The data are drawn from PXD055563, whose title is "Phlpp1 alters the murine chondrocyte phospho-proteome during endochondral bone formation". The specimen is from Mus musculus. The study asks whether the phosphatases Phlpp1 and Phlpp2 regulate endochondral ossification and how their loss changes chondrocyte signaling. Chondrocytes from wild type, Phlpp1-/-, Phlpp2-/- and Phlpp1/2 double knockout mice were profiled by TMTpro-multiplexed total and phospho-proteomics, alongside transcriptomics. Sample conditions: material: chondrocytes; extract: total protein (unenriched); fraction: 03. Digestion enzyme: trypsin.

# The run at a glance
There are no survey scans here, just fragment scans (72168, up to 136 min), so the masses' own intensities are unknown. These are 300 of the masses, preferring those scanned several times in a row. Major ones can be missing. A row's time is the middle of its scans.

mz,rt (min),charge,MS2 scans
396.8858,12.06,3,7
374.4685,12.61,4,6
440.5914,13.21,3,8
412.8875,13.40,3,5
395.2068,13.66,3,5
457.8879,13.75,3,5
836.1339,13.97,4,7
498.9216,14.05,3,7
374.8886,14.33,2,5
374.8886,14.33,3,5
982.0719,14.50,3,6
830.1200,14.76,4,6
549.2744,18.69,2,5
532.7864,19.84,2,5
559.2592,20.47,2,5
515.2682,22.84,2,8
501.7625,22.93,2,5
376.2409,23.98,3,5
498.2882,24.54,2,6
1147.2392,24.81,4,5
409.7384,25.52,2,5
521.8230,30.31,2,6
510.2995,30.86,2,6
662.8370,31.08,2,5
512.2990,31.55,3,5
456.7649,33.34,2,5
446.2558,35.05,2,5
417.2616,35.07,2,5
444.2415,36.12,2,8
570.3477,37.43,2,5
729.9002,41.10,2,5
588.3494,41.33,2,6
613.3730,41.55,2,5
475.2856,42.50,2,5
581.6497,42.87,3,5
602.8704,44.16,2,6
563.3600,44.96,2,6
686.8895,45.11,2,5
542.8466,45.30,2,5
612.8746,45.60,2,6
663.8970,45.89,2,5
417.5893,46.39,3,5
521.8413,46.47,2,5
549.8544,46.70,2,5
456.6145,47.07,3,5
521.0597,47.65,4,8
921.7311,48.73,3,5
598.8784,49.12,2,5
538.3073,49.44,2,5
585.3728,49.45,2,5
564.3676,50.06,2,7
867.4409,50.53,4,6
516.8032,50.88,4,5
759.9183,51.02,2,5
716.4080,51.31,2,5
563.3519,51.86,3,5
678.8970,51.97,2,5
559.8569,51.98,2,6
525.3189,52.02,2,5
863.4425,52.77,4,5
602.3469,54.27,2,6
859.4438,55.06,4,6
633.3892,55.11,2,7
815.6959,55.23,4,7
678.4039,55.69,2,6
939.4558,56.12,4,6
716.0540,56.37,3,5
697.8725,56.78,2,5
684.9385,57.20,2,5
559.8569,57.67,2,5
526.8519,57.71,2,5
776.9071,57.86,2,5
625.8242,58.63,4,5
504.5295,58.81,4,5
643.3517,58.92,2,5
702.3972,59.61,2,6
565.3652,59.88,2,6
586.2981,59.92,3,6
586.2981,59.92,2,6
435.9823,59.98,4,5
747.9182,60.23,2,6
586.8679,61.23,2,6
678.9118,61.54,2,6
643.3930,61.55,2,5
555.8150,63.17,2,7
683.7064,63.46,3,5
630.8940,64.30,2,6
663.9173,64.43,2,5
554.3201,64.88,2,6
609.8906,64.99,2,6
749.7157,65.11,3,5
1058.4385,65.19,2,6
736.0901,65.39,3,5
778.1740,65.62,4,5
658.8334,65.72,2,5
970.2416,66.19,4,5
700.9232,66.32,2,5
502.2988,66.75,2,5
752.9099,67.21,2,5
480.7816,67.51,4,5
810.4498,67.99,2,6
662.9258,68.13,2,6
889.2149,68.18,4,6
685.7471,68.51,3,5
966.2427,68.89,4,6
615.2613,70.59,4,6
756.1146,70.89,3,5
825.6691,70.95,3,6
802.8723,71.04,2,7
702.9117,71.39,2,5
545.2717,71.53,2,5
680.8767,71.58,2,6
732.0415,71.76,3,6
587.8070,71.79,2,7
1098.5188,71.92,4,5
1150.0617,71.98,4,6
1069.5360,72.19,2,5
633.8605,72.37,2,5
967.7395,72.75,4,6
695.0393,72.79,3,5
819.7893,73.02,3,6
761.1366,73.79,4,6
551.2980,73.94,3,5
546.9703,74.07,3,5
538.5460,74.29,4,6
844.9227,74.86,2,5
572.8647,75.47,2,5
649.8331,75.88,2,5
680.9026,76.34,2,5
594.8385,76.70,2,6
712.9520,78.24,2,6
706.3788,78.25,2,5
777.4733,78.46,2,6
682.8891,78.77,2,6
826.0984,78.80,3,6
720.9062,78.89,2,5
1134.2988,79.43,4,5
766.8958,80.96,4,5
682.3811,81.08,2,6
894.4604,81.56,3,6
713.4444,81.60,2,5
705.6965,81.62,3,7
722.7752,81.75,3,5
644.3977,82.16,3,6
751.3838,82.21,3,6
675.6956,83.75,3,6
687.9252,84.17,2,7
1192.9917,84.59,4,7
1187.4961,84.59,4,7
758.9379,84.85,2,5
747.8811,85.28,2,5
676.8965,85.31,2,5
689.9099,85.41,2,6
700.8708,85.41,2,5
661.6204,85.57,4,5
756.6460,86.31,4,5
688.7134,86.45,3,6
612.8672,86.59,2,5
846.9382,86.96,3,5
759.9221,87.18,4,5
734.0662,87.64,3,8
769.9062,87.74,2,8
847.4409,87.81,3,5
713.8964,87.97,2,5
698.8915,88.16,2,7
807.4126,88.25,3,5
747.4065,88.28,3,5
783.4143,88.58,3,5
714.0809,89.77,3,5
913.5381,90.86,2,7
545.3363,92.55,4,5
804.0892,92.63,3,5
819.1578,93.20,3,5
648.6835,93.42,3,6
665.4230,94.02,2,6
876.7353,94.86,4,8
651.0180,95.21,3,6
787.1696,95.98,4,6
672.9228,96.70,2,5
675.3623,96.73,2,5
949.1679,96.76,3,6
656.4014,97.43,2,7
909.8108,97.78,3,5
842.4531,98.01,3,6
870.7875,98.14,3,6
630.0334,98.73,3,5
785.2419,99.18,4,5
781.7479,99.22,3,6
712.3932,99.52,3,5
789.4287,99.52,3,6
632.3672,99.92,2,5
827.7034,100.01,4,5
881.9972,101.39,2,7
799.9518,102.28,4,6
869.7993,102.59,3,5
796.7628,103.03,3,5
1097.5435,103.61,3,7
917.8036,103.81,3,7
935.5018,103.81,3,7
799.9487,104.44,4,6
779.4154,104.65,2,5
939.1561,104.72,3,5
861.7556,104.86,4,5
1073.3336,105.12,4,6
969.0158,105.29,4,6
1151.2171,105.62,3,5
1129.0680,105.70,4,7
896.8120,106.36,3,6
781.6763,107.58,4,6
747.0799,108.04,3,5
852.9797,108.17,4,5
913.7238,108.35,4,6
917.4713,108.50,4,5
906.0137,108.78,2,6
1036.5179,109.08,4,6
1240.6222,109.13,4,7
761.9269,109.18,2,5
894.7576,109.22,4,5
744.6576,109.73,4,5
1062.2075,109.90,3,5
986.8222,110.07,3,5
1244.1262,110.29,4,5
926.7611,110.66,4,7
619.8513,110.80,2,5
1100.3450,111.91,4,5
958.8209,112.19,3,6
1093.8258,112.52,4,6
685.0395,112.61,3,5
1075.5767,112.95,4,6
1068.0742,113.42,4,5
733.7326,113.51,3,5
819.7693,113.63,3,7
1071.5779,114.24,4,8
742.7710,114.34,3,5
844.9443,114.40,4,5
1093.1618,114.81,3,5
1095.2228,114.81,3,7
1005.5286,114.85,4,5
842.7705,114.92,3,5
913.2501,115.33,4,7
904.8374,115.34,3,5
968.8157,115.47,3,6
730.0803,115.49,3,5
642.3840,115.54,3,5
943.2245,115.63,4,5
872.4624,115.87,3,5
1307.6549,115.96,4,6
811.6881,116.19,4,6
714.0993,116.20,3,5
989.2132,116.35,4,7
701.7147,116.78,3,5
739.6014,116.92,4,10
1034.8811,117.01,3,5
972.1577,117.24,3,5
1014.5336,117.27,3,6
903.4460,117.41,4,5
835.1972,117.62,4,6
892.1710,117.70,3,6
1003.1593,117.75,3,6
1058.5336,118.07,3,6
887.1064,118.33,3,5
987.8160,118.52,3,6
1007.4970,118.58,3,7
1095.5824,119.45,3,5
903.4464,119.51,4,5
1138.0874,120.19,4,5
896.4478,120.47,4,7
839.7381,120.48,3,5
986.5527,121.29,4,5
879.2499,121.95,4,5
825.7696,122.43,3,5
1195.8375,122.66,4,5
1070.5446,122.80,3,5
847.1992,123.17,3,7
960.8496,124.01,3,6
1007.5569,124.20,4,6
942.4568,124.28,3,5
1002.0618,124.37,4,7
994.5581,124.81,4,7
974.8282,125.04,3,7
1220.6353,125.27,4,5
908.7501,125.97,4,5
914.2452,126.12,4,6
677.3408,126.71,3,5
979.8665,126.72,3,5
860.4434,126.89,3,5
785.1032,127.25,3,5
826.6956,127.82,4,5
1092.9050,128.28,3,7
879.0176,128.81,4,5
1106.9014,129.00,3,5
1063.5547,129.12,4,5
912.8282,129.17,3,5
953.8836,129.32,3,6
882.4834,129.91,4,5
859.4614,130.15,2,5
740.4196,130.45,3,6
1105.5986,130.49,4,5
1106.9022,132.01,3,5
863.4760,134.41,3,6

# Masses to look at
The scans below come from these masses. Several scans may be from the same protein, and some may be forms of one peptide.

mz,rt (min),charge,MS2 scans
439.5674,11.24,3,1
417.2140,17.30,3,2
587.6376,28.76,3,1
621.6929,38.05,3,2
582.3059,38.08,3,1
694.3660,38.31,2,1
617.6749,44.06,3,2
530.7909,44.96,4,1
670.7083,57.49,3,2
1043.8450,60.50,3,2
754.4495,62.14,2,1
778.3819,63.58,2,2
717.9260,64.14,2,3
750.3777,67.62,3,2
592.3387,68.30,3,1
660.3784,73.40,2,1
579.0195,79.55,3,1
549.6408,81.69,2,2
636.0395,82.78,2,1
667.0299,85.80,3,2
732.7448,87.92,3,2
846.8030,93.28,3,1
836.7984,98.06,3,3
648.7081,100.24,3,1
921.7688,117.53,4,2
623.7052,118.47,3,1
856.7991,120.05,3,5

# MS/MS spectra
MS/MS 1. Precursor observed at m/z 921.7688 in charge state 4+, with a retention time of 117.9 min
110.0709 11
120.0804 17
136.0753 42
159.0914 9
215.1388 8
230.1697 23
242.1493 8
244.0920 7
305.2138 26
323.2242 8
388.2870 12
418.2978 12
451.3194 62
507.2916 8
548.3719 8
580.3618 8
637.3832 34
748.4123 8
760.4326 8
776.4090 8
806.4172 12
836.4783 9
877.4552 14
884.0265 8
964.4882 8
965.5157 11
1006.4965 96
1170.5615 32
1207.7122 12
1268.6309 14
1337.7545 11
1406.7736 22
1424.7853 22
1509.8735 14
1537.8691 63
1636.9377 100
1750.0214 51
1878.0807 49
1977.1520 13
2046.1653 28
Call: (tmtpro)-LENDK(tmtpro)ESLVLQVSVLTDQVEAQGEK(tmtpro)
Conf.: 0.99
Not ruled out: none
Peak labels:
110.0709 11 none
120.0804 17 none
136.0753 42 none
159.0914 9 none
215.1388 8 int(LT)
230.1697 23 none
242.1493 8 int(LQ)
244.0920 7 int(EN)
305.2138 26 intact tag
323.2242 8 none
388.2870 12 none
418.2978 12 b1
451.3194 62 y1
507.2916 8 none
548.3719 8 none
580.3618 8 y2
637.3832 34 y3
748.4123 8 y4-NH3
760.4326 8 b8-H2O 2+
776.4090 8 b4
806.4172 12 none
836.4783 9 y5
877.4552 14 none
884.0265 8 none
964.4882 8 none
965.5157 11 y6
1006.4965 96 none
1170.5615 32 none
1207.7122 12 none
1268.6309 14 none
1337.7545 11 b6
1406.7736 22 b7-H2O
1424.7853 22 b7
1509.8735 14 a8
1537.8691 63 b8
1636.9377 100 b9
1750.0214 51 b10
1878.0807 49 b11
1977.1520 13 b12
2046.1653 28 b13-H2O

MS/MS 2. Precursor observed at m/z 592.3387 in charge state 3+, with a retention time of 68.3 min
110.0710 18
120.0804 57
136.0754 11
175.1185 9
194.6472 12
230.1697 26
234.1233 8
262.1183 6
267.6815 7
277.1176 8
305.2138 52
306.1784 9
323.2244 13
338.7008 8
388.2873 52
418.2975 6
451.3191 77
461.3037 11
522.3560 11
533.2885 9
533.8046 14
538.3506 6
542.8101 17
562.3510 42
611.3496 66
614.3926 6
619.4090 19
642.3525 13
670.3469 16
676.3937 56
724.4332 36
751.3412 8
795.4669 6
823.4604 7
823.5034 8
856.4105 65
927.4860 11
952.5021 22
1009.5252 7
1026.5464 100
Call: K(tmtpro)ENFEVLC(cam)K(tmtpro)
Conf.: 0.95
Not ruled out: none
Peak labels:
110.0710 18 none
120.0804 57 imm. F
136.0754 11 none
175.1185 9 none
194.6472 12 none
230.1697 26 none
234.1233 8 int(NF-CO)
262.1183 6 int(NF)
267.6815 7 none
277.1176 8 int(FE)
305.2138 52 intact tag
306.1784 9 y2 2+
323.2244 13 none
338.7008 8 b3 2+
388.2873 52 none
418.2975 6 none
451.3191 77 y1
461.3037 11 none
522.3560 11 none
533.2885 9 none
533.8046 14 none
538.3506 6 none
542.8101 17 none
562.3510 42 b2
611.3496 66 y2
614.3926 6 none
619.4090 19 none
642.3525 13 none
670.3469 16 none
676.3937 56 b3
724.4332 36 y3
751.3412 8 none
795.4669 6 a4
823.4604 7 b4
823.5034 8 y4
856.4105 65 none
927.4860 11 none
952.5021 22 b5
1009.5252 7 none
1026.5464 100 none

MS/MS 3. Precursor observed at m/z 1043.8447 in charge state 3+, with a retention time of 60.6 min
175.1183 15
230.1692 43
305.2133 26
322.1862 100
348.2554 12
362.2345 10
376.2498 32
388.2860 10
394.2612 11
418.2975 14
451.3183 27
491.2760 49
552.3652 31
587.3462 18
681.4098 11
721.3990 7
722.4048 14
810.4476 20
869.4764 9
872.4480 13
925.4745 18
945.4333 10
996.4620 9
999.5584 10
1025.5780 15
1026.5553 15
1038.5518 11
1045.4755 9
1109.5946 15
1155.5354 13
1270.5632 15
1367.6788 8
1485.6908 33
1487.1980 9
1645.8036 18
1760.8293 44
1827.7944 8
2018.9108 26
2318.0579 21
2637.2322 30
Call: (tmtpro)-AN(deam)GNARPETVTNDDEEALDEETK(tmtpro) via the M+2 peak
Conf.: 0.90
Not ruled out: none
Peak labels:
175.1183 15 none
230.1692 43 none
305.2133 26 intact tag
322.1862 100 none
348.2554 12 a1
362.2345 10 none
376.2498 32 b1
388.2860 10 none
394.2612 11 none
418.2975 14 none
451.3183 27 y1
491.2760 49 b2
552.3652 31 y2
587.3462 18 none
681.4098 11 y3
721.3990 7 none
722.4048 14 none
810.4476 20 y4
869.4764 9 none
872.4480 13 b6-NH3
925.4745 18 y5
945.4333 10 b15 2+
996.4620 9 none
999.5584 10 none
1025.5780 15 none
1026.5553 15 none
1038.5518 11 y6
1045.4755 9 b17 2+
1109.5946 15 y7
1155.5354 13 none
1270.5632 15 none
1367.6788 8 y9
1485.6908 33 none
1487.1980 9 none
1645.8036 18 b13
1760.8293 44 b14
1827.7944 8 none
2018.9108 26 b16
2318.0579 21 b19
2637.2322 30 y21

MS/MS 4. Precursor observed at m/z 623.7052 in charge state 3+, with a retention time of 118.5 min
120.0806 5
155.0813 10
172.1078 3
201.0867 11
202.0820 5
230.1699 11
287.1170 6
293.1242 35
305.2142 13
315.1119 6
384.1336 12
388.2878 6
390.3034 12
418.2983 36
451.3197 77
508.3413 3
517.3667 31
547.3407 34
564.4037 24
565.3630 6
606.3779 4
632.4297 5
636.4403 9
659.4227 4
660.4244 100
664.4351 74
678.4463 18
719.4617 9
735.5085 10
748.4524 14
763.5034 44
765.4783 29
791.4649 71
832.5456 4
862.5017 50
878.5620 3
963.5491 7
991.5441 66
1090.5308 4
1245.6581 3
Call: (tmtpro)-LELMAEISNLK(tmtpro)
Conf.: 0.99
Not ruled out: none
Peak labels:
120.0806 5 none
155.0813 10 none
172.1078 3 none
201.0867 11 int(AE)
202.0820 5 int(SN)
230.1699 11 none
287.1170 6 none
293.1242 35 none
305.2142 13 intact tag
315.1119 6 none
384.1336 12 none
388.2878 6 none
390.3034 12 a1
418.2983 36 b1
451.3197 77 y1
508.3413 3 none
517.3667 31 none
547.3407 34 b2
564.4037 24 y2
565.3630 6 none
606.3779 4 none
632.4297 5 a3
636.4403 9 none
659.4227 4 none
660.4244 100 b3
664.4351 74 none
678.4463 18 y3
719.4617 9 none
735.5085 10 none
748.4524 14 y4-NH3
763.5034 44 none
765.4783 29 y4
791.4649 71 b4
832.5456 4 none
862.5017 50 b5
878.5620 3 y5
963.5491 7 a6
991.5441 66 b6
1090.5308 4 none
1245.6581 3 none

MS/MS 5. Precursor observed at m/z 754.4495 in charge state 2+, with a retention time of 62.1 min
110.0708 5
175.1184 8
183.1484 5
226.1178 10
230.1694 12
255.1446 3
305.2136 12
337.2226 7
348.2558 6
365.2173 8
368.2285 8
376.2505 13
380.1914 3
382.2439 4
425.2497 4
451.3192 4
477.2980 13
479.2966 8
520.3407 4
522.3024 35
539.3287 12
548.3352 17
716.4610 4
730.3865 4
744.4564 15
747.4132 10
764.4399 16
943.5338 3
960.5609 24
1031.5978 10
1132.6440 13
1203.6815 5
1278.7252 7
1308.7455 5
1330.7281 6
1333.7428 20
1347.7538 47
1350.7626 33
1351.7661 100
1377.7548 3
Call: (tmtpro)-ATAPVPQPGPIR
Conf.: 0.99
Not ruled out: none
Peak labels:
110.0708 5 none
175.1184 8 y1
183.1484 5 none
226.1178 10 int(PQ)
230.1694 12 none
255.1446 3 none
305.2136 12 intact tag
337.2226 7 none
348.2558 6 a1
365.2173 8 int(APVP)
368.2285 8 y3-NH3
376.2505 13 b1
380.1914 3 int(PQPG)
382.2439 4 none
425.2497 4 y4-NH3
451.3192 4 none
477.2980 13 b2
479.2966 8 none
520.3407 4 a3
522.3024 35 y5-NH3
539.3287 12 y5
548.3352 17 b3
716.4610 4 a5
730.3865 4 none
744.4564 15 b5
747.4132 10 y7-NH3
764.4399 16 y7
943.5338 3 y9-NH3
960.5609 24 y9
1031.5978 10 y10
1132.6440 13 y11
1203.6815 5 none
1278.7252 7 none
1308.7455 5 none
1330.7281 6 none
1333.7428 20 none
1347.7538 47 none
1350.7626 33 none
1351.7661 100 none
1377.7548 3 none

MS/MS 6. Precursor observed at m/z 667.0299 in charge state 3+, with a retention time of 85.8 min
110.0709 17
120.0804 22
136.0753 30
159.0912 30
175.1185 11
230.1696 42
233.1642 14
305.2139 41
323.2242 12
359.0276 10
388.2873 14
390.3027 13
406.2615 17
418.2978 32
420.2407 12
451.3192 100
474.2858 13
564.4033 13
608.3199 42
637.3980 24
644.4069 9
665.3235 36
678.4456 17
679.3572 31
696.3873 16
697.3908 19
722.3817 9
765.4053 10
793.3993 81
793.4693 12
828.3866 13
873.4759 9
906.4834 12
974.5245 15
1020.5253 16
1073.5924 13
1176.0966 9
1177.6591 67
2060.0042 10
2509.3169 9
Call: (tmtpro)-TSDANINWN(deam)NLK(tmtpro)
Conf.: 0.98
Not ruled out: none
Peak labels:
110.0709 17 none
120.0804 22 none
136.0753 30 none
159.0912 30 imm. W
175.1185 11 none
230.1696 42 none
233.1642 14 none
305.2139 41 intact tag
323.2242 12 none
359.0276 10 none
388.2873 14 none
390.3027 13 none
406.2615 17 b1
418.2978 32 none
420.2407 12 none
451.3192 100 y1
474.2858 13 none
564.4033 13 y2
608.3199 42 b3
637.3980 24 none
644.4069 9 none
665.3235 36 none
678.4456 17 y3
679.3572 31 b4
696.3873 16 y9 2+
697.3908 19 none
722.3817 9 none
765.4053 10 a5
793.3993 81 b5
793.4693 12 y4
828.3866 13 none
873.4759 9 none
906.4834 12 b6
974.5245 15 none
1020.5253 16 b7
1073.5924 13 none
1176.0966 9 none
1177.6591 67 none
2060.0042 10 none
2509.3169 9 none

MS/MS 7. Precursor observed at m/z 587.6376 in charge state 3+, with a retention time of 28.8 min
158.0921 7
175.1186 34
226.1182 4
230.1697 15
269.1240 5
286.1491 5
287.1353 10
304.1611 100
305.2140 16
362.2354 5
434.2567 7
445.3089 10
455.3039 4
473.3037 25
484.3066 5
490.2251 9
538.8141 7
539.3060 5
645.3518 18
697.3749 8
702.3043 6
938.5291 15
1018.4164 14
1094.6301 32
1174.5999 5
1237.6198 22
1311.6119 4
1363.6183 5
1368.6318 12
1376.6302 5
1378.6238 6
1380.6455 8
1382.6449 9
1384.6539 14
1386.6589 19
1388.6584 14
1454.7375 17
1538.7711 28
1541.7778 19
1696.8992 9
Call: (tmtpro)-EK(tmtpro)EM(ox)EADER
Conf.: 0.99
Not ruled out: none
Peak labels:
158.0921 7 y1-NH3
175.1186 34 y1
226.1182 4 none
230.1697 15 none
269.1240 5 none
286.1491 5 y2-H2O
287.1353 10 y2-NH3
304.1611 100 y2
305.2140 16 intact tag
362.2354 5 none
434.2567 7 b1
445.3089 10 none
455.3039 4 none
473.3037 25 none
484.3066 5 none
490.2251 9 y4
538.8141 7 none
539.3060 5 none
645.3518 18 none
697.3749 8 none
702.3043 6 y6-CH4SO
938.5291 15 none
1018.4164 14 none
1094.6301 32 none
1174.5999 5 none
1237.6198 22 none
1311.6119 4 none
1363.6183 5 none
1368.6318 12 none
1376.6302 5 none
1378.6238 6 none
1380.6455 8 none
1382.6449 9 none
1384.6539 14 none
1386.6589 19 none
1388.6584 14 none
1454.7375 17 none
1538.7711 28 none
1541.7778 19 none
1696.8992 9 none

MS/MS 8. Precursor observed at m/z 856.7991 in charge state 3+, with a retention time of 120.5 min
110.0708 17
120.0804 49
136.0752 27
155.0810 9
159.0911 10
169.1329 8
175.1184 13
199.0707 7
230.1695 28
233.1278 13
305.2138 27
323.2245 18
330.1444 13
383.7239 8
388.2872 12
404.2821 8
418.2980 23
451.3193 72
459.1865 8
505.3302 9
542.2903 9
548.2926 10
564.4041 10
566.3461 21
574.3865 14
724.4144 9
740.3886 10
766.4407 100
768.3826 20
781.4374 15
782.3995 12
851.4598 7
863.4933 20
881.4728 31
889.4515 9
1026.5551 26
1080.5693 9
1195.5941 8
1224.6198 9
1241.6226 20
Call: (tmtpro)-LSFNPYSEFILATGSADK(tmtpro)
Conf.: 0.99
Not ruled out: none
Peak labels:
110.0708 17 none
120.0804 49 imm. F
136.0752 27 imm. Y
155.0810 9 none
159.0911 10 none
169.1329 8 none
175.1184 13 none
199.0707 7 none
230.1695 28 none
233.1278 13 none
305.2138 27 intact tag
323.2245 18 none
330.1444 13 none
383.7239 8 none
388.2872 12 none
404.2821 8 none
418.2980 23 b1
451.3193 72 y1
459.1865 8 none
505.3302 9 b2
542.2903 9 none
548.2926 10 none
564.4041 10 none
566.3461 21 y2
574.3865 14 none
724.4144 9 y4
740.3886 10 none
766.4407 100 b4
768.3826 20 none
781.4374 15 y5
782.3995 12 none
851.4598 7 none
863.4933 20 b5
881.4728 31 none
889.4515 9 none
1026.5551 26 b6
1080.5693 9 none
1195.5941 8 none
1224.6198 9 b8-H2O
1241.6226 20 none

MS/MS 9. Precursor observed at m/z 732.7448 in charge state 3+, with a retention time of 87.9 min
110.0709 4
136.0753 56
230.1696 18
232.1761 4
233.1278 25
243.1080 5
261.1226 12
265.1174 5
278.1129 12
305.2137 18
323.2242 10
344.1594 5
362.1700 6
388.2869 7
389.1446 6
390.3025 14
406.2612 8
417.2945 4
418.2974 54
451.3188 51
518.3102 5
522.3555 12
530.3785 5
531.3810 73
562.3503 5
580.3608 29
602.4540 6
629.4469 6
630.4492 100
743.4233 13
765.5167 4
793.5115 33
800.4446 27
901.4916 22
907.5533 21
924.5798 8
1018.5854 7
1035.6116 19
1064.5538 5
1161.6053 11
Call: (tmtpro)-IIVYNQPYTGYEK(tmtpro)
Conf.: 0.99
Not ruled out: none
Peak labels:
110.0709 4 none
136.0753 56 imm. Y
230.1696 18 none
232.1761 4 none
233.1278 25 int(PY-CO)
243.1080 5 int(NQ)
261.1226 12 int(PY)
265.1174 5 int(YT)
278.1129 12 int(YN)
305.2137 18 intact tag
323.2242 10 none
344.1594 5 int(PYT-H2O)
362.1700 6 int(PYT)
388.2869 7 none
389.1446 6 none
390.3025 14 a1
406.2612 8 none
417.2945 4 none
418.2974 54 b1
451.3188 51 y1
518.3102 5 none
522.3555 12 none
530.3785 5 none
531.3810 73 b2
562.3503 5 y2-H2O
580.3608 29 y2
602.4540 6 a3
629.4469 6 none
630.4492 100 b3
743.4233 13 y3
765.5167 4 a4
793.5115 33 b4
800.4446 27 y4
901.4916 22 y5
907.5533 21 b5
924.5798 8 none
1018.5854 7 b6-NH3
1035.6116 19 b6
1064.5538 5 y6
1161.6053 11 y7

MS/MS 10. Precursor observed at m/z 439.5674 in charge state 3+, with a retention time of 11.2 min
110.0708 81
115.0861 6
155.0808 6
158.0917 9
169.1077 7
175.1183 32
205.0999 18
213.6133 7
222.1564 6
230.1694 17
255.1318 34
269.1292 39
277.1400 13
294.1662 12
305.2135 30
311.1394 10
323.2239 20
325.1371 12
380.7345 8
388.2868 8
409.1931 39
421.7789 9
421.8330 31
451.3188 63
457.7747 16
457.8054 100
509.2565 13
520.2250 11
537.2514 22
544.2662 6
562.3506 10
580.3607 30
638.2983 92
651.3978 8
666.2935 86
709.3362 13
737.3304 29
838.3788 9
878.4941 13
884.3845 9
Call: HRDQEAEK(tmtpro)
Conf.: 0.99
Not ruled out: none
Peak labels:
110.0708 81 imm. H
115.0861 6 none
155.0808 6 none
158.0917 9 none
169.1077 7 none
175.1183 32 none
205.0999 18 b3 2+
213.6133 7 none
222.1564 6 none
230.1694 17 none
255.1318 34 none
269.1292 39 b4 2+
277.1400 13 b2-NH3
294.1662 12 b2
305.2135 30 intact tag
311.1394 10 none
323.2239 20 none
325.1371 12 b5-NH3 2+
380.7345 8 none
388.2868 8 none
409.1931 39 b3
421.7789 9 none
421.8330 31 none
451.3188 63 y1
457.7747 16 none
457.8054 100 none
509.2565 13 a4
520.2250 11 b4-NH3
537.2514 22 b4
544.2662 6 none
562.3506 10 y2-H2O
580.3607 30 y2
638.2983 92 a5
651.3978 8 y3
666.2935 86 b5
709.3362 13 a6
737.3304 29 b6
838.3788 9 none
878.4941 13 none
884.3845 9 none

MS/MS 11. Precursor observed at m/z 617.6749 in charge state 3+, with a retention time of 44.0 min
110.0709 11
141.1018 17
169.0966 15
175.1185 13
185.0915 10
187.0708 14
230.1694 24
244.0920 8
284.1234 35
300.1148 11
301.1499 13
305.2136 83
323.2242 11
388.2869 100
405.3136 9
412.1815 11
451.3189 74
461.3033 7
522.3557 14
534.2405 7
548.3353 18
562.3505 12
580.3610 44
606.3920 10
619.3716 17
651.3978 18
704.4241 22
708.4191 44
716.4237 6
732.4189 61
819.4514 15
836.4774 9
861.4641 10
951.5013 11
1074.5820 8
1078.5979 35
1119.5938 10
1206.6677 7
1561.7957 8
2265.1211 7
Call: (ac)-AADK(tmtpro)PADQGAEK(tmtpro)
Conf.: 0.99
Not ruled out: none
Peak labels:
110.0709 11 none
141.1018 17 none
169.0966 15 none
175.1185 13 none
185.0915 10 b2
187.0708 14 none
230.1694 24 none
244.0920 8 none
284.1234 35 int(PAD)
300.1148 11 b3
301.1499 13 none
305.2136 83 intact tag
323.2242 11 none
388.2869 100 none
405.3136 9 none
412.1815 11 int(PADQ)
451.3189 74 y1
461.3033 7 none
522.3557 14 none
534.2405 7 none
548.3353 18 none
562.3505 12 y2-H2O
580.3610 44 y2
606.3920 10 none
619.3716 17 int(ADK(tmtpro))
651.3978 18 y3
704.4241 22 a4
708.4191 44 y4
716.4237 6 int(ADK(tmtpro)P)
732.4189 61 b4
819.4514 15 y5-NH3
836.4774 9 y5
861.4641 10 none
951.5013 11 y6
1074.5820 8 none
1078.5979 35 none
1119.5938 10 y8
1206.6677 7 none
1561.7957 8 none
2265.1211 7 none

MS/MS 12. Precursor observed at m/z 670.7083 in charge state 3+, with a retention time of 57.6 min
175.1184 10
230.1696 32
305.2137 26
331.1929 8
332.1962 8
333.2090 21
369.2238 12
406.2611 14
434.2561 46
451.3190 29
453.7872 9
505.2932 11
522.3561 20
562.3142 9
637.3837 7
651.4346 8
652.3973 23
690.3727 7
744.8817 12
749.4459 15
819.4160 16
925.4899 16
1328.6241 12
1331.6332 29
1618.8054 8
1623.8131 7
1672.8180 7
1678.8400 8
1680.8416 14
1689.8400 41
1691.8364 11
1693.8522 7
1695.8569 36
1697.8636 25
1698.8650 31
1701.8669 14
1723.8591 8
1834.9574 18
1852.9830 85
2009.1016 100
Call: (tmtpro)-EQQEVADRLDAK(tmtpro)
Conf.: 0.99
Not ruled out: none
Peak labels:
175.1184 10 none
230.1696 32 none
305.2137 26 intact tag
331.1929 8 none
332.1962 8 none
333.2090 21 none
369.2238 12 none
406.2611 14 a1
434.2561 46 b1
451.3190 29 y1
453.7872 9 y5 2+
505.2932 11 none
522.3561 20 y2
562.3142 9 b2
637.3837 7 y3
651.4346 8 none
652.3973 23 none
690.3727 7 b3
744.8817 12 b10 2+
749.4459 15 none
819.4160 16 b4
925.4899 16 none
1328.6241 12 none
1331.6332 29 none
1618.8054 8 none
1623.8131 7 none
1672.8180 7 none
1678.8400 8 none
1680.8416 14 none
1689.8400 41 none
1691.8364 11 none
1693.8522 7 none
1695.8569 36 none
1697.8636 25 none
1698.8650 31 none
1701.8669 14 none
1723.8591 8 none
1834.9574 18 none
1852.9830 85 none
2009.1016 100 none

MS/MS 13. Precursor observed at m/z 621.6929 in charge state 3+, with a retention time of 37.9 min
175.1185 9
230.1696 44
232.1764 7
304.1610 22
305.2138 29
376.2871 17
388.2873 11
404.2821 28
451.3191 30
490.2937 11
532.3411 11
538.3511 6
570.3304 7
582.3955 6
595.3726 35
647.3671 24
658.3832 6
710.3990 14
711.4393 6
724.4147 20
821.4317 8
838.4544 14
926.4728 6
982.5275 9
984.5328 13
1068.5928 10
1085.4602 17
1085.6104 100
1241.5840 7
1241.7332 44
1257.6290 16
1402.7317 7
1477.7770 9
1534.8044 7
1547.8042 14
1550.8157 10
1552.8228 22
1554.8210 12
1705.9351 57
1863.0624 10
Call: (tmtpro)-K(tmtpro)EASDGTDK(tmtpro)
Conf.: 0.90
Not ruled out: none
Peak labels:
175.1185 9 none
230.1696 44 none
232.1764 7 none
304.1610 22 none
305.2138 29 intact tag
376.2871 17 none
388.2873 11 none
404.2821 28 none
451.3191 30 y1
490.2937 11 none
532.3411 11 none
538.3511 6 none
570.3304 7 b5 2+
582.3955 6 none
595.3726 35 none
647.3671 24 none
658.3832 6 none
710.3990 14 none
711.4393 6 none
724.4147 20 y4
821.4317 8 y5-H2O
838.4544 14 none
926.4728 6 y6
982.5275 9 none
984.5328 13 none
1068.5928 10 none
1085.4602 17 none
1085.6104 100 none
1241.5840 7 none
1241.7332 44 none
1257.6290 16 none
1402.7317 7 none
1477.7770 9 none
1534.8044 7 none
1547.8042 14 none
1550.8157 10 none
1552.8228 22 none
1554.8210 12 none
1705.9351 57 none
1863.0624 10 p

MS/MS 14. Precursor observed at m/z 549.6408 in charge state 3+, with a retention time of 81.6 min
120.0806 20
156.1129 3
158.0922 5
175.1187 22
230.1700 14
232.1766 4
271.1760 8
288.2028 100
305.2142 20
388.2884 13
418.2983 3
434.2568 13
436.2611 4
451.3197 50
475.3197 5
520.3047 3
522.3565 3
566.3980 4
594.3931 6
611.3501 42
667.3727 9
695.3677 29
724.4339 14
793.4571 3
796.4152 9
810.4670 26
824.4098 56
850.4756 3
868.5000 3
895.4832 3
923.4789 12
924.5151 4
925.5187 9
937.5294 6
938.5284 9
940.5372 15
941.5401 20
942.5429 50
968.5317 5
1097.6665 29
Relative to scan 2, the neutral mass is about 128.09 Da lighter. Recurring here: scan 2's y1, y2 and y3. Shifted by that mass: that scan's b2 to 434.2568 (b1 here), b4 to 695.3677 (b3 here), b5 to 824.4098 (b4 here).
Call: (tmtpro)-ENFEVLC(cam)K(tmtpro)
Conf.: 0.99
Not ruled out: none
Peak labels:
120.0806 20 imm. F
156.1129 3 none
158.0922 5 none
175.1187 22 none
230.1700 14 none
232.1766 4 none
271.1760 8 none
288.2028 100 none
305.2142 20 intact tag
388.2884 13 none
418.2983 3 none
434.2568 13 b1
436.2611 4 none
451.3197 50 y1
475.3197 5 none
520.3047 3 a2
522.3565 3 none
566.3980 4 none
594.3931 6 none
611.3501 42 y2
667.3727 9 a3
695.3677 29 b3
724.4339 14 y3
793.4571 3 none
796.4152 9 a4
810.4670 26 none
824.4098 56 b4
850.4756 3 none
868.5000 3 none
895.4832 3 a5
923.4789 12 b5
924.5151 4 none
925.5187 9 none
937.5294 6 none
938.5284 9 none
940.5372 15 none
941.5401 20 none
942.5429 50 none
968.5317 5 none
1097.6665 29 none

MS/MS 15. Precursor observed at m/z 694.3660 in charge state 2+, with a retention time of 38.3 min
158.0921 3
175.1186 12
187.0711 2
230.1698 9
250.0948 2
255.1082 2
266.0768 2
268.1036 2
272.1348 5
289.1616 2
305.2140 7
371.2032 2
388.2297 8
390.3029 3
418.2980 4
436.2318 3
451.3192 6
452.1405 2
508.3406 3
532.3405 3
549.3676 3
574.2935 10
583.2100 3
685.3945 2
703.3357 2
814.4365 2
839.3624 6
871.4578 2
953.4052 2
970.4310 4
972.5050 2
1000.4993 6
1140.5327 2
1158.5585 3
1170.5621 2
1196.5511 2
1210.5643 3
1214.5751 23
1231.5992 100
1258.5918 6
Call: (tmtpro)-INH(ox)EGEVNR
Conf.: 0.90
Not ruled out: none
Peak labels:
158.0921 3 y1-NH3
175.1186 12 y1
187.0711 2 none
230.1698 9 none
250.0948 2 none
255.1082 2 none
266.0768 2 none
268.1036 2 none
272.1348 5 y2-NH3
289.1616 2 y2
305.2140 7 intact tag
371.2032 2 y3-NH3
388.2297 8 y3
390.3029 3 a1
418.2980 4 b1
436.2318 3 b5 2+
451.3192 6 none
452.1405 2 none
508.3406 3 none
532.3405 3 b2
549.3676 3 none
574.2935 10 y5
583.2100 3 none
685.3945 2 b3
703.3357 2 y6
814.4365 2 b4
839.3624 6 y7-NH3
871.4578 2 b5
953.4052 2 y8-NH3
970.4310 4 y8
972.5050 2 a6
1000.4993 6 b6
1140.5327 2 none
1158.5585 3 none
1170.5621 2 none
1196.5511 2 none
1210.5643 3 none
1214.5751 23 none
1231.5992 100 none
1258.5918 6 none

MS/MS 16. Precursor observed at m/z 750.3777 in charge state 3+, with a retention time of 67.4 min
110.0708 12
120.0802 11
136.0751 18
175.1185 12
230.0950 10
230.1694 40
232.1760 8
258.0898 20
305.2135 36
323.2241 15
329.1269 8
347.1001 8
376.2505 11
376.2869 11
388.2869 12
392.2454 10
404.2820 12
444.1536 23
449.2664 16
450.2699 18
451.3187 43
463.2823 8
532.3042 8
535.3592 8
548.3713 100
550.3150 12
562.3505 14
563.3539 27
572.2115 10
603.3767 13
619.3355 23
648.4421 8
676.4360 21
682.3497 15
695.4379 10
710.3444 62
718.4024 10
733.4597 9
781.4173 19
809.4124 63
Call: (tmtpro)-SASC(cam)VPC(cam)ADQSSFPK(tmtpro)
Conf.: 0.99
Not ruled out: none
Peak labels:
110.0708 12 none
120.0802 11 imm. F
136.0751 18 none
175.1185 12 none
230.0950 10 int(PC(cam)-CO)
230.1694 40 none
232.1760 8 none
258.0898 20 int(PC(cam))
305.2135 36 intact tag
323.2241 15 none
329.1269 8 int(PC(cam)A)
347.1001 8 int(C(cam)AD)
376.2505 11 none
376.2869 11 none
388.2869 12 none
392.2454 10 b1
404.2820 12 none
444.1536 23 int(PC(cam)AD)
449.2664 16 none
450.2699 18 none
451.3187 43 y1
463.2823 8 b2
532.3042 8 b3-H2O
535.3592 8 none
548.3713 100 y2
550.3150 12 b3
562.3505 14 none
563.3539 27 none
572.2115 10 int(PC(cam)ADQ)
603.3767 13 none
619.3355 23 none
648.4421 8 none
676.4360 21 none
682.3497 15 a4
695.4379 10 y3
710.3444 62 b4
718.4024 10 none
733.4597 9 none
781.4173 19 a5
809.4124 63 b5

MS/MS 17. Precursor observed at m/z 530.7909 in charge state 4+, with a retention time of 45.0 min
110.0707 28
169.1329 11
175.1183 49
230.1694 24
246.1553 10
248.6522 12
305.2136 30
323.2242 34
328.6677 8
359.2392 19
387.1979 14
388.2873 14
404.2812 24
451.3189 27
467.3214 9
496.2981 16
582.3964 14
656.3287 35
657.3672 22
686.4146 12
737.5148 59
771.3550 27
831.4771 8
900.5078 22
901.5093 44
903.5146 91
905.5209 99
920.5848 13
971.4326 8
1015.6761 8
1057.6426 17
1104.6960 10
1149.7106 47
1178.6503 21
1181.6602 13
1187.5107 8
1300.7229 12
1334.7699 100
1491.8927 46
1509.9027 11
Call: (tmtpro)-K(tmtpro)PVTDAEN(deam)C(cam)HLAR
Conf.: 0.99
Not ruled out: none
Peak labels:
110.0707 28 imm. H
169.1329 11 none
175.1183 49 y1
230.1694 24 none
246.1553 10 y2
248.6522 12 y4 2+
305.2136 30 intact tag
323.2242 34 none
328.6677 8 y5 2+
359.2392 19 y3
387.1979 14 none
388.2873 14 none
404.2812 24 none
451.3189 27 none
467.3214 9 b3 2+
496.2981 16 y4
582.3964 14 none
656.3287 35 y5
657.3672 22 none
686.4146 12 none
737.5148 59 b1
771.3550 27 y6
831.4771 8 none
900.5078 22 none
901.5093 44 none
903.5146 91 none
905.5209 99 none
920.5848 13 none
971.4326 8 y8
1015.6761 8 none
1057.6426 17 none
1104.6960 10 none
1149.7106 47 b5
1178.6503 21 none
1181.6602 13 none
1187.5107 8 y10
1300.7229 12 none
1334.7699 100 none
1491.8927 46 none
1509.9027 11 none

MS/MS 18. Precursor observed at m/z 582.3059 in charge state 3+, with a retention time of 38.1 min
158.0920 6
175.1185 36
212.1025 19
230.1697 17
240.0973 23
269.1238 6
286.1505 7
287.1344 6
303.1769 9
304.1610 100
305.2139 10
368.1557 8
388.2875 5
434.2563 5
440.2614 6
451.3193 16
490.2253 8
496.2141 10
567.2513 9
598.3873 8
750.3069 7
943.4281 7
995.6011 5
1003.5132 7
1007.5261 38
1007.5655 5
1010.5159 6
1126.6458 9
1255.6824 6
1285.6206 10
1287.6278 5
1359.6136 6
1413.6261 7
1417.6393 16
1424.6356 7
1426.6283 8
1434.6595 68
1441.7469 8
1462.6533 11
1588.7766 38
Against scan 7, the neutral mass is about 16.00 Da lighter. Recurring here: that scan's b1, y1, y2 and y4.
Call: (tmtpro)-EK(tmtpro)EMEADER
Conf.: 0.99
Not ruled out: none
Peak labels:
158.0920 6 y1-NH3
175.1185 36 y1
212.1025 19 none
230.1697 17 none
240.0973 23 none
269.1238 6 none
286.1505 7 y2-H2O
287.1344 6 y2-NH3
303.1769 9 none
304.1610 100 y2
305.2139 10 intact tag
368.1557 8 none
388.2875 5 none
434.2563 5 b1
440.2614 6 none
451.3193 16 none
490.2253 8 y4
496.2141 10 none
567.2513 9 none
598.3873 8 none
750.3069 7 y6
943.4281 7 none
995.6011 5 b3
1003.5132 7 none
1007.5261 38 none
1007.5655 5 none
1010.5159 6 none
1126.6458 9 b4
1255.6824 6 b5
1285.6206 10 none
1287.6278 5 none
1359.6136 6 none
1413.6261 7 none
1417.6393 16 none
1424.6356 7 none
1426.6283 8 none
1434.6595 68 none
1441.7469 8 b7
1462.6533 11 none
1588.7766 38 none

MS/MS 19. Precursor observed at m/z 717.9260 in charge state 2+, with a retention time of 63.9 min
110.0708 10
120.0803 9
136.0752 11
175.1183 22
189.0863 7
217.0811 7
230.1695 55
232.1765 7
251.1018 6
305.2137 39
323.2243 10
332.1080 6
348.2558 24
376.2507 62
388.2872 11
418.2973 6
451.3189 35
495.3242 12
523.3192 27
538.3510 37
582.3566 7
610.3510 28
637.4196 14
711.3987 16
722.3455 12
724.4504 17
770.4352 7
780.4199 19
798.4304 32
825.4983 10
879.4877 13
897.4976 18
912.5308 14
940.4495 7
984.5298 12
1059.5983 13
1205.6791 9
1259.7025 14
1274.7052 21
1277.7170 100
Call: (tmtpro)-AFSTSVSK(tmtpro)
Conf.: 0.99
Not ruled out: none
Peak labels:
110.0708 10 none
120.0803 9 imm. F
136.0752 11 none
175.1183 22 none
189.0863 7 int(ST)
217.0811 7 none
230.1695 55 none
232.1765 7 none
251.1018 6 none
305.2137 39 intact tag
323.2243 10 none
332.1080 6 none
348.2558 24 a1
376.2507 62 b1
388.2872 11 none
418.2973 6 none
451.3189 35 y1
495.3242 12 a2
523.3192 27 b2
538.3510 37 y2
582.3566 7 a3
610.3510 28 b3
637.4196 14 y3
711.3987 16 b4
722.3455 12 none
724.4504 17 y4
770.4352 7 a5
780.4199 19 b5-H2O
798.4304 32 b5
825.4983 10 y5
879.4877 13 b6-H2O
897.4976 18 b6
912.5308 14 y6
940.4495 7 none
984.5298 12 b7
1059.5983 13 y7
1205.6791 9 none
1259.7025 14 none
1274.7052 21 none
1277.7170 100 none

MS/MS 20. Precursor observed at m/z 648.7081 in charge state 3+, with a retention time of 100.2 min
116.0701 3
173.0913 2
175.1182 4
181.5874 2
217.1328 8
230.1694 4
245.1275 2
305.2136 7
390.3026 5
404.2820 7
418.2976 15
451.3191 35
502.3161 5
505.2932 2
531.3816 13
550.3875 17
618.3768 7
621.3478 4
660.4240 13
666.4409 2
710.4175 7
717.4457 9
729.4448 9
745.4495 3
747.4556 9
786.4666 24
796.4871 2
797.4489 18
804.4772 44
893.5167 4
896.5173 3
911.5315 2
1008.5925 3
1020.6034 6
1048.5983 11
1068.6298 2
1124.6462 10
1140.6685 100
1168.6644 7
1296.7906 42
Call: (tmtpro)-ILESGPFVSC(cam)VK(tmtpro)
Conf.: 0.99
Not ruled out: none
Peak labels:
116.0701 3 none
173.0913 2 none
175.1182 4 none
181.5874 2 none
217.1328 8 int(PF-CO)
230.1694 4 none
245.1275 2 int(PF)
305.2136 7 intact tag
390.3026 5 a1
404.2820 7 none
418.2976 15 b1
451.3191 35 y1
502.3161 5 none
505.2932 2 none
531.3816 13 b2
550.3875 17 y2
618.3768 7 none
621.3478 4 none
660.4240 13 b3
666.4409 2 none
710.4175 7 y3
717.4457 9 none
729.4448 9 b4-H2O
745.4495 3 none
747.4556 9 b4
786.4666 24 b5-H2O
796.4871 2 none
797.4489 18 y4
804.4772 44 b5
893.5167 4 none
896.5173 3 y5
911.5315 2 none
1008.5925 3 none
1020.6034 6 a7
1048.5983 11 b7
1068.6298 2 none
1124.6462 10 none
1140.6685 100 none
1168.6644 7 none
1296.7906 42 none

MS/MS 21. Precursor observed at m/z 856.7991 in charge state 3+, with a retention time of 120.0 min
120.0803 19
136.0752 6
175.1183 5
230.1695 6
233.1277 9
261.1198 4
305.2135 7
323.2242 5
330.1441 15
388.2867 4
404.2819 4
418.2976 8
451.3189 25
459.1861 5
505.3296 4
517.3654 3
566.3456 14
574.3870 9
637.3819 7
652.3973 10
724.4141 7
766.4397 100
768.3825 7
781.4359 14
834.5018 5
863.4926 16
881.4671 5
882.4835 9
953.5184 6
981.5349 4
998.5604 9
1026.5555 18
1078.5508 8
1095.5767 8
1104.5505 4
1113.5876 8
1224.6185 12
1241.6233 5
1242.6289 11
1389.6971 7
The same precursor as scan 8. Shared peaks include that scan's b2, b4, b5, b6, y1, y2, y4 and y5.
Call: (tmtpro)-LSFNPYSEFILATGSADK(tmtpro)
Conf.: 0.99
Not ruled out: none
Peak labels:
120.0803 19 imm. F
136.0752 6 imm. Y
175.1183 5 none
230.1695 6 none
233.1277 9 none
261.1198 4 none
305.2135 7 intact tag
323.2242 5 none
330.1441 15 none
388.2867 4 none
404.2819 4 none
418.2976 8 b1
451.3189 25 y1
459.1861 5 none
505.3296 4 b2
517.3654 3 none
566.3456 14 y2
574.3870 9 none
637.3819 7 y3
652.3973 10 b3
724.4141 7 y4
766.4397 100 b4
768.3825 7 none
781.4359 14 y5
834.5018 5 none
863.4926 16 b5
881.4671 5 none
882.4835 9 y6
953.5184 6 y7
981.5349 4 none
998.5604 9 a6
1026.5555 18 b6
1078.5508 8 none
1095.5767 8 b7-H2O
1104.5505 4 none
1113.5876 8 b7
1224.6185 12 b8-H2O
1241.6233 5 none
1242.6289 11 b8
1389.6971 7 b9

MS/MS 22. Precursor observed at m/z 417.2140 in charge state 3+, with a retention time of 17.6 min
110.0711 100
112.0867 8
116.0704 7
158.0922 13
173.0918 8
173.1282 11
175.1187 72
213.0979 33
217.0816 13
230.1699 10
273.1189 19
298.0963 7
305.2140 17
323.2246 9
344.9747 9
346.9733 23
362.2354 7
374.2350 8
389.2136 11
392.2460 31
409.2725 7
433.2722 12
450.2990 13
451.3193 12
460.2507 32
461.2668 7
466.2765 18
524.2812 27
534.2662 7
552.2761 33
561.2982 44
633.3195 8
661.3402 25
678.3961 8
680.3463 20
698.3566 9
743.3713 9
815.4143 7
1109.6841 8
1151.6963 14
Call: (tmtpro)-SC(cam)HTAVDR
Conf.: 0.99
Not ruled out: none
Peak labels:
110.0711 100 imm. H
112.0867 8 imm. R-NH3
116.0704 7 none
158.0922 13 y1-NH3
173.0918 8 int(TA)
173.1282 11 none
175.1187 72 y1
213.0979 33 none
217.0816 13 none
230.1699 10 none
273.1189 19 y2-NH3
298.0963 7 int(C(cam)H)
305.2140 17 intact tag
323.2246 9 none
344.9747 9 none
346.9733 23 none
362.2354 7 none
374.2350 8 none
389.2136 11 y3
392.2460 31 b1
409.2725 7 none
433.2722 12 none
450.2990 13 none
451.3193 12 none
460.2507 32 y4
461.2668 7 none
466.2765 18 none
524.2812 27 a2
534.2662 7 b2-H2O
552.2761 33 b2
561.2982 44 y5
633.3195 8 none
661.3402 25 a3
678.3961 8 none
680.3463 20 y6-H2O
698.3566 9 y6
743.3713 9 none
815.4143 7 none
1109.6841 8 none
1151.6963 14 none

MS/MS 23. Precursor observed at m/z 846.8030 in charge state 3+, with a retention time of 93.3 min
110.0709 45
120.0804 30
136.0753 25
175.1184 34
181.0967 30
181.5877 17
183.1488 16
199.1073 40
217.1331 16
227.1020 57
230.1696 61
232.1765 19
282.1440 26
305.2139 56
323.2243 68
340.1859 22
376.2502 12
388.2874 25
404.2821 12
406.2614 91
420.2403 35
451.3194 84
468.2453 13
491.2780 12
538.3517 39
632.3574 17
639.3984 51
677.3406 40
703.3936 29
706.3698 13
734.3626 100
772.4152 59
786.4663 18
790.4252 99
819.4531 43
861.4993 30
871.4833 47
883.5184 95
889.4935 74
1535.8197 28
Call: (tmtpro)-TPEASVPTTPELQPFTSK(tmtpro)
Conf.: 0.99
Not ruled out: none
Peak labels:
110.0709 45 none
120.0804 30 imm. F
136.0753 25 none
175.1184 34 none
181.0967 30 int(PT-H2O)
181.5877 17 none
183.1488 16 none
199.1073 40 int(PT)
217.1331 16 none
227.1020 57 int(PE)
230.1696 61 none
232.1765 19 none
282.1440 26 none
305.2139 56 intact tag
323.2243 68 none
340.1859 22 int(PEL)
376.2502 12 none
388.2874 25 none
404.2821 12 none
406.2614 91 b1
420.2403 35 none
451.3194 84 y1
468.2453 13 int(PELQ)
491.2780 12 none
538.3517 39 y2
632.3574 17 b3
639.3984 51 y3
677.3406 40 none
703.3936 29 b4
706.3698 13 none
734.3626 100 none
772.4152 59 b5-H2O
786.4663 18 y4
790.4252 99 b5
819.4531 43 none
861.4993 30 a6
871.4833 47 b6-H2O
883.5184 95 y5
889.4935 74 b6
1535.8197 28 y11-NH3

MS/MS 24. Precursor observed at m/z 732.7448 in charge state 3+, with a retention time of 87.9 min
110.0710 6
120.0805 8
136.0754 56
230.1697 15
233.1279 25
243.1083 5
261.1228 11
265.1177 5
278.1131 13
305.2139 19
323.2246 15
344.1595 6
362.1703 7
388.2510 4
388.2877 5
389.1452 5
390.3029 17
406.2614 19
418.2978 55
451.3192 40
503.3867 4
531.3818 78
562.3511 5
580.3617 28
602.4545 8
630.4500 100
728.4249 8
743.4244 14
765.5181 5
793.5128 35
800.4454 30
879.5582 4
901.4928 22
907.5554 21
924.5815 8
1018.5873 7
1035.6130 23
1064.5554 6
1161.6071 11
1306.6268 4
The same precursor as scan 9 and at about the same time. Recurring here: scan 9's b6, y1, y2, y3, y4, y5, y6 and y7.
Call: (tmtpro)-IIVYNQPYTGYEK(tmtpro)
Conf.: 0.99
Not ruled out: none
Peak labels:
110.0710 6 none
120.0805 8 none
136.0754 56 imm. Y
230.1697 15 none
233.1279 25 int(PY-CO)
243.1083 5 int(NQ)
261.1228 11 int(PY)
265.1177 5 int(YT)
278.1131 13 int(YN)
305.2139 19 intact tag
323.2246 15 none
344.1595 6 int(PYT-H2O)
362.1703 7 int(PYT)
388.2510 4 none
388.2877 5 none
389.1452 5 none
390.3029 17 a1
406.2614 19 none
418.2978 55 b1
451.3192 40 y1
503.3867 4 a2
531.3818 78 b2
562.3511 5 y2-H2O
580.3617 28 y2
602.4545 8 a3
630.4500 100 b3
728.4249 8 none
743.4244 14 y3
765.5181 5 a4
793.5128 35 b4
800.4454 30 y4
879.5582 4 a5
901.4928 22 y5
907.5554 21 b5
924.5815 8 none
1018.5873 7 b6-NH3
1035.6130 23 b6
1064.5554 6 y6
1161.6071 11 y7
1306.6268 4 none

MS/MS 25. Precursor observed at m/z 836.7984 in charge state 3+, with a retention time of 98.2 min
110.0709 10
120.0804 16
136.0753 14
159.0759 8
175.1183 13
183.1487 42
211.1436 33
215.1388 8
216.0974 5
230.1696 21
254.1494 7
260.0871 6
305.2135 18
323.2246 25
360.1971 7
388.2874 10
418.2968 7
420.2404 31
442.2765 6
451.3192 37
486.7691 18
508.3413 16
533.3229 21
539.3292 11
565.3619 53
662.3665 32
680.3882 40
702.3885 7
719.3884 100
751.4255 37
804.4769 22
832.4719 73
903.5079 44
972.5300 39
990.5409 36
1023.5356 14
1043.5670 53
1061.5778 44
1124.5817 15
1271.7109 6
Call: (tmtpro)-DLEGLASAPIITGSQADGGK(tmtpro)
Conf.: 0.99
Not ruled out: none
Peak labels:
110.0709 10 none
120.0804 16 none
136.0753 14 none
159.0759 8 int(AS)
175.1183 13 none
183.1487 42 int(PI-CO)
211.1436 33 int(PI)
215.1388 8 int(IT)
216.0974 5 int(SQ)
230.1696 21 none
254.1494 7 none
260.0871 6 none
305.2135 18 intact tag
323.2246 25 none
360.1971 7 none
388.2874 10 none
418.2968 7 none
420.2404 31 b1
442.2765 6 none
451.3192 37 y1
486.7691 18 none
508.3413 16 y2
533.3229 21 b2
539.3292 11 none
565.3619 53 y3
662.3665 32 b3
680.3882 40 y4
702.3885 7 none
719.3884 100 b4
751.4255 37 y5
804.4769 22 a5
832.4719 73 b5
903.5079 44 b6
972.5300 39 b7-H2O
990.5409 36 b7
1023.5356 14 y8
1043.5670 53 b8-H2O
1061.5778 44 b8
1124.5817 15 y9
1271.7109 6 b10

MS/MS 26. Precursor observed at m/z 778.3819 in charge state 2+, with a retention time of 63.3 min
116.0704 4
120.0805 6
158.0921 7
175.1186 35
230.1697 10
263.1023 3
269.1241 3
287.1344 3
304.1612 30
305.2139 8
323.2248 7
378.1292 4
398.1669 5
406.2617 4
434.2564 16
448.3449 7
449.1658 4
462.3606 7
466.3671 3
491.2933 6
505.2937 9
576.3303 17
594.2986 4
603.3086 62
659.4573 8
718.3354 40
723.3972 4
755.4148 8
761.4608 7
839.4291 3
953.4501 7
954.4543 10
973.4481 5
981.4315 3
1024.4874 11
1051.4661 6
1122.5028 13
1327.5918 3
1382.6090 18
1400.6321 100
Call: (tmtpro)-EAAFDDAVEER
Conf.: 0.99
Not ruled out: none
Peak labels:
116.0704 4 none
120.0805 6 imm. F
158.0921 7 y1-NH3
175.1186 35 y1
230.1697 10 none
263.1023 3 int(FD)
269.1241 3 none
287.1344 3 y2-NH3
304.1612 30 y2
305.2139 8 intact tag
323.2248 7 none
378.1292 4 int(FDD)
398.1669 5 none
406.2617 4 a1
434.2564 16 b1
448.3449 7 none
449.1658 4 int(AFDD)
462.3606 7 none
466.3671 3 none
491.2933 6 none
505.2937 9 b2
576.3303 17 b3
594.2986 4 none
603.3086 62 y5
659.4573 8 none
718.3354 40 y6
723.3972 4 b4
755.4148 8 none
761.4608 7 none
839.4291 3 none
953.4501 7 b6
954.4543 10 none
973.4481 5 none
981.4315 3 none
1024.4874 11 b7
1051.4661 6 y9
1122.5028 13 y10
1327.5918 3 none
1382.6090 18 none
1400.6321 100 none

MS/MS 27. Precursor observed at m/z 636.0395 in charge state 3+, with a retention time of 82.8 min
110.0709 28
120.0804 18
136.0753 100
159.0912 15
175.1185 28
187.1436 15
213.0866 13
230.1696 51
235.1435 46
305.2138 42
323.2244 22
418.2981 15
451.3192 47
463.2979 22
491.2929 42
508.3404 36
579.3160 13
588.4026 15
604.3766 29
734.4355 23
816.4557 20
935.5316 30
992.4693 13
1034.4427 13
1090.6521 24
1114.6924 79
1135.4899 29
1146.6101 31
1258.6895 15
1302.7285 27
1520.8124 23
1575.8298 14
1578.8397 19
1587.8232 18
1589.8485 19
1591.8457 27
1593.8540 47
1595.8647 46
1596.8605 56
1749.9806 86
Call: (tmtpro)-WLPDVTRPEGK(tmtpro)
Conf.: 0.99
Not ruled out: none
Peak labels:
110.0709 28 none
120.0804 18 none
136.0753 100 none
159.0912 15 imm. W
175.1185 28 none
187.1436 15 none
213.0866 13 none
230.1696 51 none
235.1435 46 none
305.2138 42 intact tag
323.2244 22 none
418.2981 15 none
451.3192 47 y1
463.2979 22 a1
491.2929 42 b1
508.3404 36 y2
579.3160 13 none
588.4026 15 none
604.3766 29 b2
734.4355 23 y4
816.4557 20 b4
935.5316 30 none
992.4693 13 none
1034.4427 13 none
1090.6521 24 y7
1114.6924 79 none
1135.4899 29 none
1146.6101 31 none
1258.6895 15 none
1302.7285 27 y9
1520.8124 23 none
1575.8298 14 none
1578.8397 19 none
1587.8232 18 none
1589.8485 19 none
1591.8457 27 none
1593.8540 47 none
1595.8647 46 none
1596.8605 56 none
1749.9806 86 none

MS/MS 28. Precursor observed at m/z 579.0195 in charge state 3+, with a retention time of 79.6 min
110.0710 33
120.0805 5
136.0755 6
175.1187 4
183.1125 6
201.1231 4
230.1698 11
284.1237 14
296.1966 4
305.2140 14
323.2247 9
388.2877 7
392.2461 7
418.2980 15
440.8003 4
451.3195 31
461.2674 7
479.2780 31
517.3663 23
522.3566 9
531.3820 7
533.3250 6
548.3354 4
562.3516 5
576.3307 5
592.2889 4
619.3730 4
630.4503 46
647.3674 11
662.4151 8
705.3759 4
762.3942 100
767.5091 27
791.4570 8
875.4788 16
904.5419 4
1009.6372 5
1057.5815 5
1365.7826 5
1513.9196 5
Call: (tmtpro)-IVIHLEM(ox)GAK(tmtpro)
Conf.: 0.99
Not ruled out: none
Peak labels:
110.0710 33 imm. H
120.0805 5 none
136.0755 6 none
175.1187 4 none
183.1125 6 none
201.1231 4 none
230.1698 11 none
284.1237 14 none
296.1966 4 none
305.2140 14 intact tag
323.2247 9 none
388.2877 7 none
392.2461 7 none
418.2980 15 b1
440.8003 4 b5 2+
451.3195 31 y1
461.2674 7 none
479.2780 31 none
517.3663 23 b2
522.3566 9 y2
531.3820 7 none
533.3250 6 none
548.3354 4 none
562.3516 5 y3-NH3
576.3307 5 none
592.2889 4 none
619.3730 4 none
630.4503 46 b3
647.3674 11 none
662.4151 8 y4-CH4SO
705.3759 4 none
762.3942 100 none
767.5091 27 b4
791.4570 8 y5-CH4SO
875.4788 16 none
904.5419 4 y6-CH4SO
1009.6372 5 b6
1057.5815 5 none
1365.7826 5 none
1513.9196 5 none

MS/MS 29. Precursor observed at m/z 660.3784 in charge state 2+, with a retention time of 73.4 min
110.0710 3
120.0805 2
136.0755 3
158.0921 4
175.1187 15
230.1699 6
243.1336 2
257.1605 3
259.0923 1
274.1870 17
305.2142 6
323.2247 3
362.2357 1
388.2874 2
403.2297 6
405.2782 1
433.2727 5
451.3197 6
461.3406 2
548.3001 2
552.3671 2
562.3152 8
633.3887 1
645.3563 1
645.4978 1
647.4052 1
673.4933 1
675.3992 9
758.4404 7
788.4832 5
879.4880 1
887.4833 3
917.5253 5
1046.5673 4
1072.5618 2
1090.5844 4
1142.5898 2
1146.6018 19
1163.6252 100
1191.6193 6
Call: (tmtpro)-QELLEEVR
Conf.: 0.99
Not ruled out: none
Peak labels:
110.0710 3 none
120.0805 2 none
136.0755 3 none
158.0921 4 y1-NH3
175.1187 15 y1
230.1699 6 none
243.1336 2 none
257.1605 3 y2-NH3
259.0923 1 none
274.1870 17 y2
305.2142 6 intact tag
323.2247 3 none
362.2357 1 none
388.2874 2 none
403.2297 6 y3
405.2782 1 a1
433.2727 5 b1
451.3197 6 none
461.3406 2 none
548.3001 2 none
552.3671 2 none
562.3152 8 b2
633.3887 1 none
645.3563 1 y5
645.4978 1 none
647.4052 1 a3
673.4933 1 none
675.3992 9 b3
758.4404 7 y6
788.4832 5 b4
879.4880 1 none
887.4833 3 y7
917.5253 5 b5
1046.5673 4 b6
1072.5618 2 none
1090.5844 4 none
1142.5898 2 none
1146.6018 19 none
1163.6252 100 none
1191.6193 6 none

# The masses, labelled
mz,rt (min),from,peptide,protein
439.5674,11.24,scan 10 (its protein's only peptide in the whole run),HRDQEAEK(tmtpro),Dync2i1 (rests on one peptide)
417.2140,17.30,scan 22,(tmtpro)-SC(cam)HTAVDR,"TF of Bos taurus, a contaminant"
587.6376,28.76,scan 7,(tmtpro)-EK(tmtpro)EM(ox)EADER,Rbm25
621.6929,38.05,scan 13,(tmtpro)-K(tmtpro)EASDGTDK(tmtpro),Ppfibp1
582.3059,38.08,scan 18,(tmtpro)-EK(tmtpro)EMEADER,Rbm25
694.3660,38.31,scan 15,(tmtpro)-INH(ox)EGEVNR,Rbbp4 (or a close relative)
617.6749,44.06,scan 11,(ac)-AADK(tmtpro)PADQGAEK(tmtpro),Cnot10
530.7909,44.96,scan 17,(tmtpro)-K(tmtpro)PVTDAEN(deam)C(cam)HLAR,"TF of Bos taurus, a contaminant"
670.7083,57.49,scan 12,(tmtpro)-EQQEVADRLDAK(tmtpro),Rbbp9
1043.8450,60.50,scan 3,(tmtpro)-AN(deam)GNARPETVTNDDEEALDEETK(tmtpro) via the M+2 peak,Rbm25
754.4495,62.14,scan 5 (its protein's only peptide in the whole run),(tmtpro)-ATAPVPQPGPIR,Rexo4 (rests on one peptide)
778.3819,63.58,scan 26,(tmtpro)-EAAFDDAVEER,Rbbp4
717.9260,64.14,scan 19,(tmtpro)-AFSTSVSK(tmtpro),Farsa
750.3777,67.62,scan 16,(tmtpro)-SASC(cam)VPC(cam)ADQSSFPK(tmtpro),"TF of Bos taurus, a contaminant"
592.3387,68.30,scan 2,K(tmtpro)ENFEVLC(cam)K(tmtpro),"TF of Bos taurus, a contaminant"
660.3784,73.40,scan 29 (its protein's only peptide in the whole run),(tmtpro)-QELLEEVR,Vasp (rests on one peptide)
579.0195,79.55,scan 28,(tmtpro)-IVIHLEM(ox)GAK(tmtpro),Cpq
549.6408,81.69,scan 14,(tmtpro)-ENFEVLC(cam)K(tmtpro),"TF of Bos taurus, a contaminant"
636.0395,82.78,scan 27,(tmtpro)-WLPDVTRPEGK(tmtpro),Rbbp4
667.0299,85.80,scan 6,(tmtpro)-TSDANINWN(deam)NLK(tmtpro),"TF of Bos taurus, a contaminant"
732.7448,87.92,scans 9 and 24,(tmtpro)-IIVYNQPYTGYEK(tmtpro),Cpq
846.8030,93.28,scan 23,(tmtpro)-TPEASVPTTPELQPFTSK(tmtpro),Mdc1
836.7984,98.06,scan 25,(tmtpro)-DLEGLASAPIITGSQADGGK(tmtpro),Mdc1
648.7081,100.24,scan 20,(tmtpro)-ILESGPFVSC(cam)VK(tmtpro),"TF of Bos taurus, a contaminant"
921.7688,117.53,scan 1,(tmtpro)-LENDK(tmtpro)ESLVLQVSVLTDQVEAQGEK(tmtpro),Ppfibp1
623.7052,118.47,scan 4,(tmtpro)-LELMAEISNLK(tmtpro),Ppfibp1
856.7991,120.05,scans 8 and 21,(tmtpro)-LSFNPYSEFILATGSADK(tmtpro),Rbbp4 (or a close relative)

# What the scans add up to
- Scans 1, 4 and 13: 3 peptides of Liprin-beta-1 (Ppfibp1, Q8C8U0). These scans cover residues 109-133, 170-180 and 441-449 of its 969 residues.
- Scans 2, 6, 14, 16, 17, 20 and 22: 7 peptides of Serotransferrin (TF, Q29443, Bos taurus), a common contaminant. These scans cover residues 48-59, 173-187, 457-468, 472-479, 582-590 and 595-607 of its 704 residues.
- Scans 3, 7 and 18: 2 peptides of RNA-binding protein 25 (Rbm25, B2RY56). These scans cover residues 178-200 and 521-529 of its 838 residues.
- Scans 8, 15, 21, 26 and 27: 4 peptides of Histone-binding protein RBBP4 (Rbbp4, Q60972). These scans cover residues 5-15, 49-59, 121-129 and 279-296 of its 425 residues. 2 of the peptides could also come from a close relative.
- Scans 9, 24 and 28: 2 peptides of Carboxypeptidase Q (Cpq, Q9WVJ3). These scans cover residues 168-180 and 250-259 of its 470 residues.
- Scans 23 and 25: 2 peptides of Mediator of DNA damage checkpoint protein 1 (Mdc1, Q5PSV9). These scans cover residues 905-924 and 1290-1307 of its 1707 residues.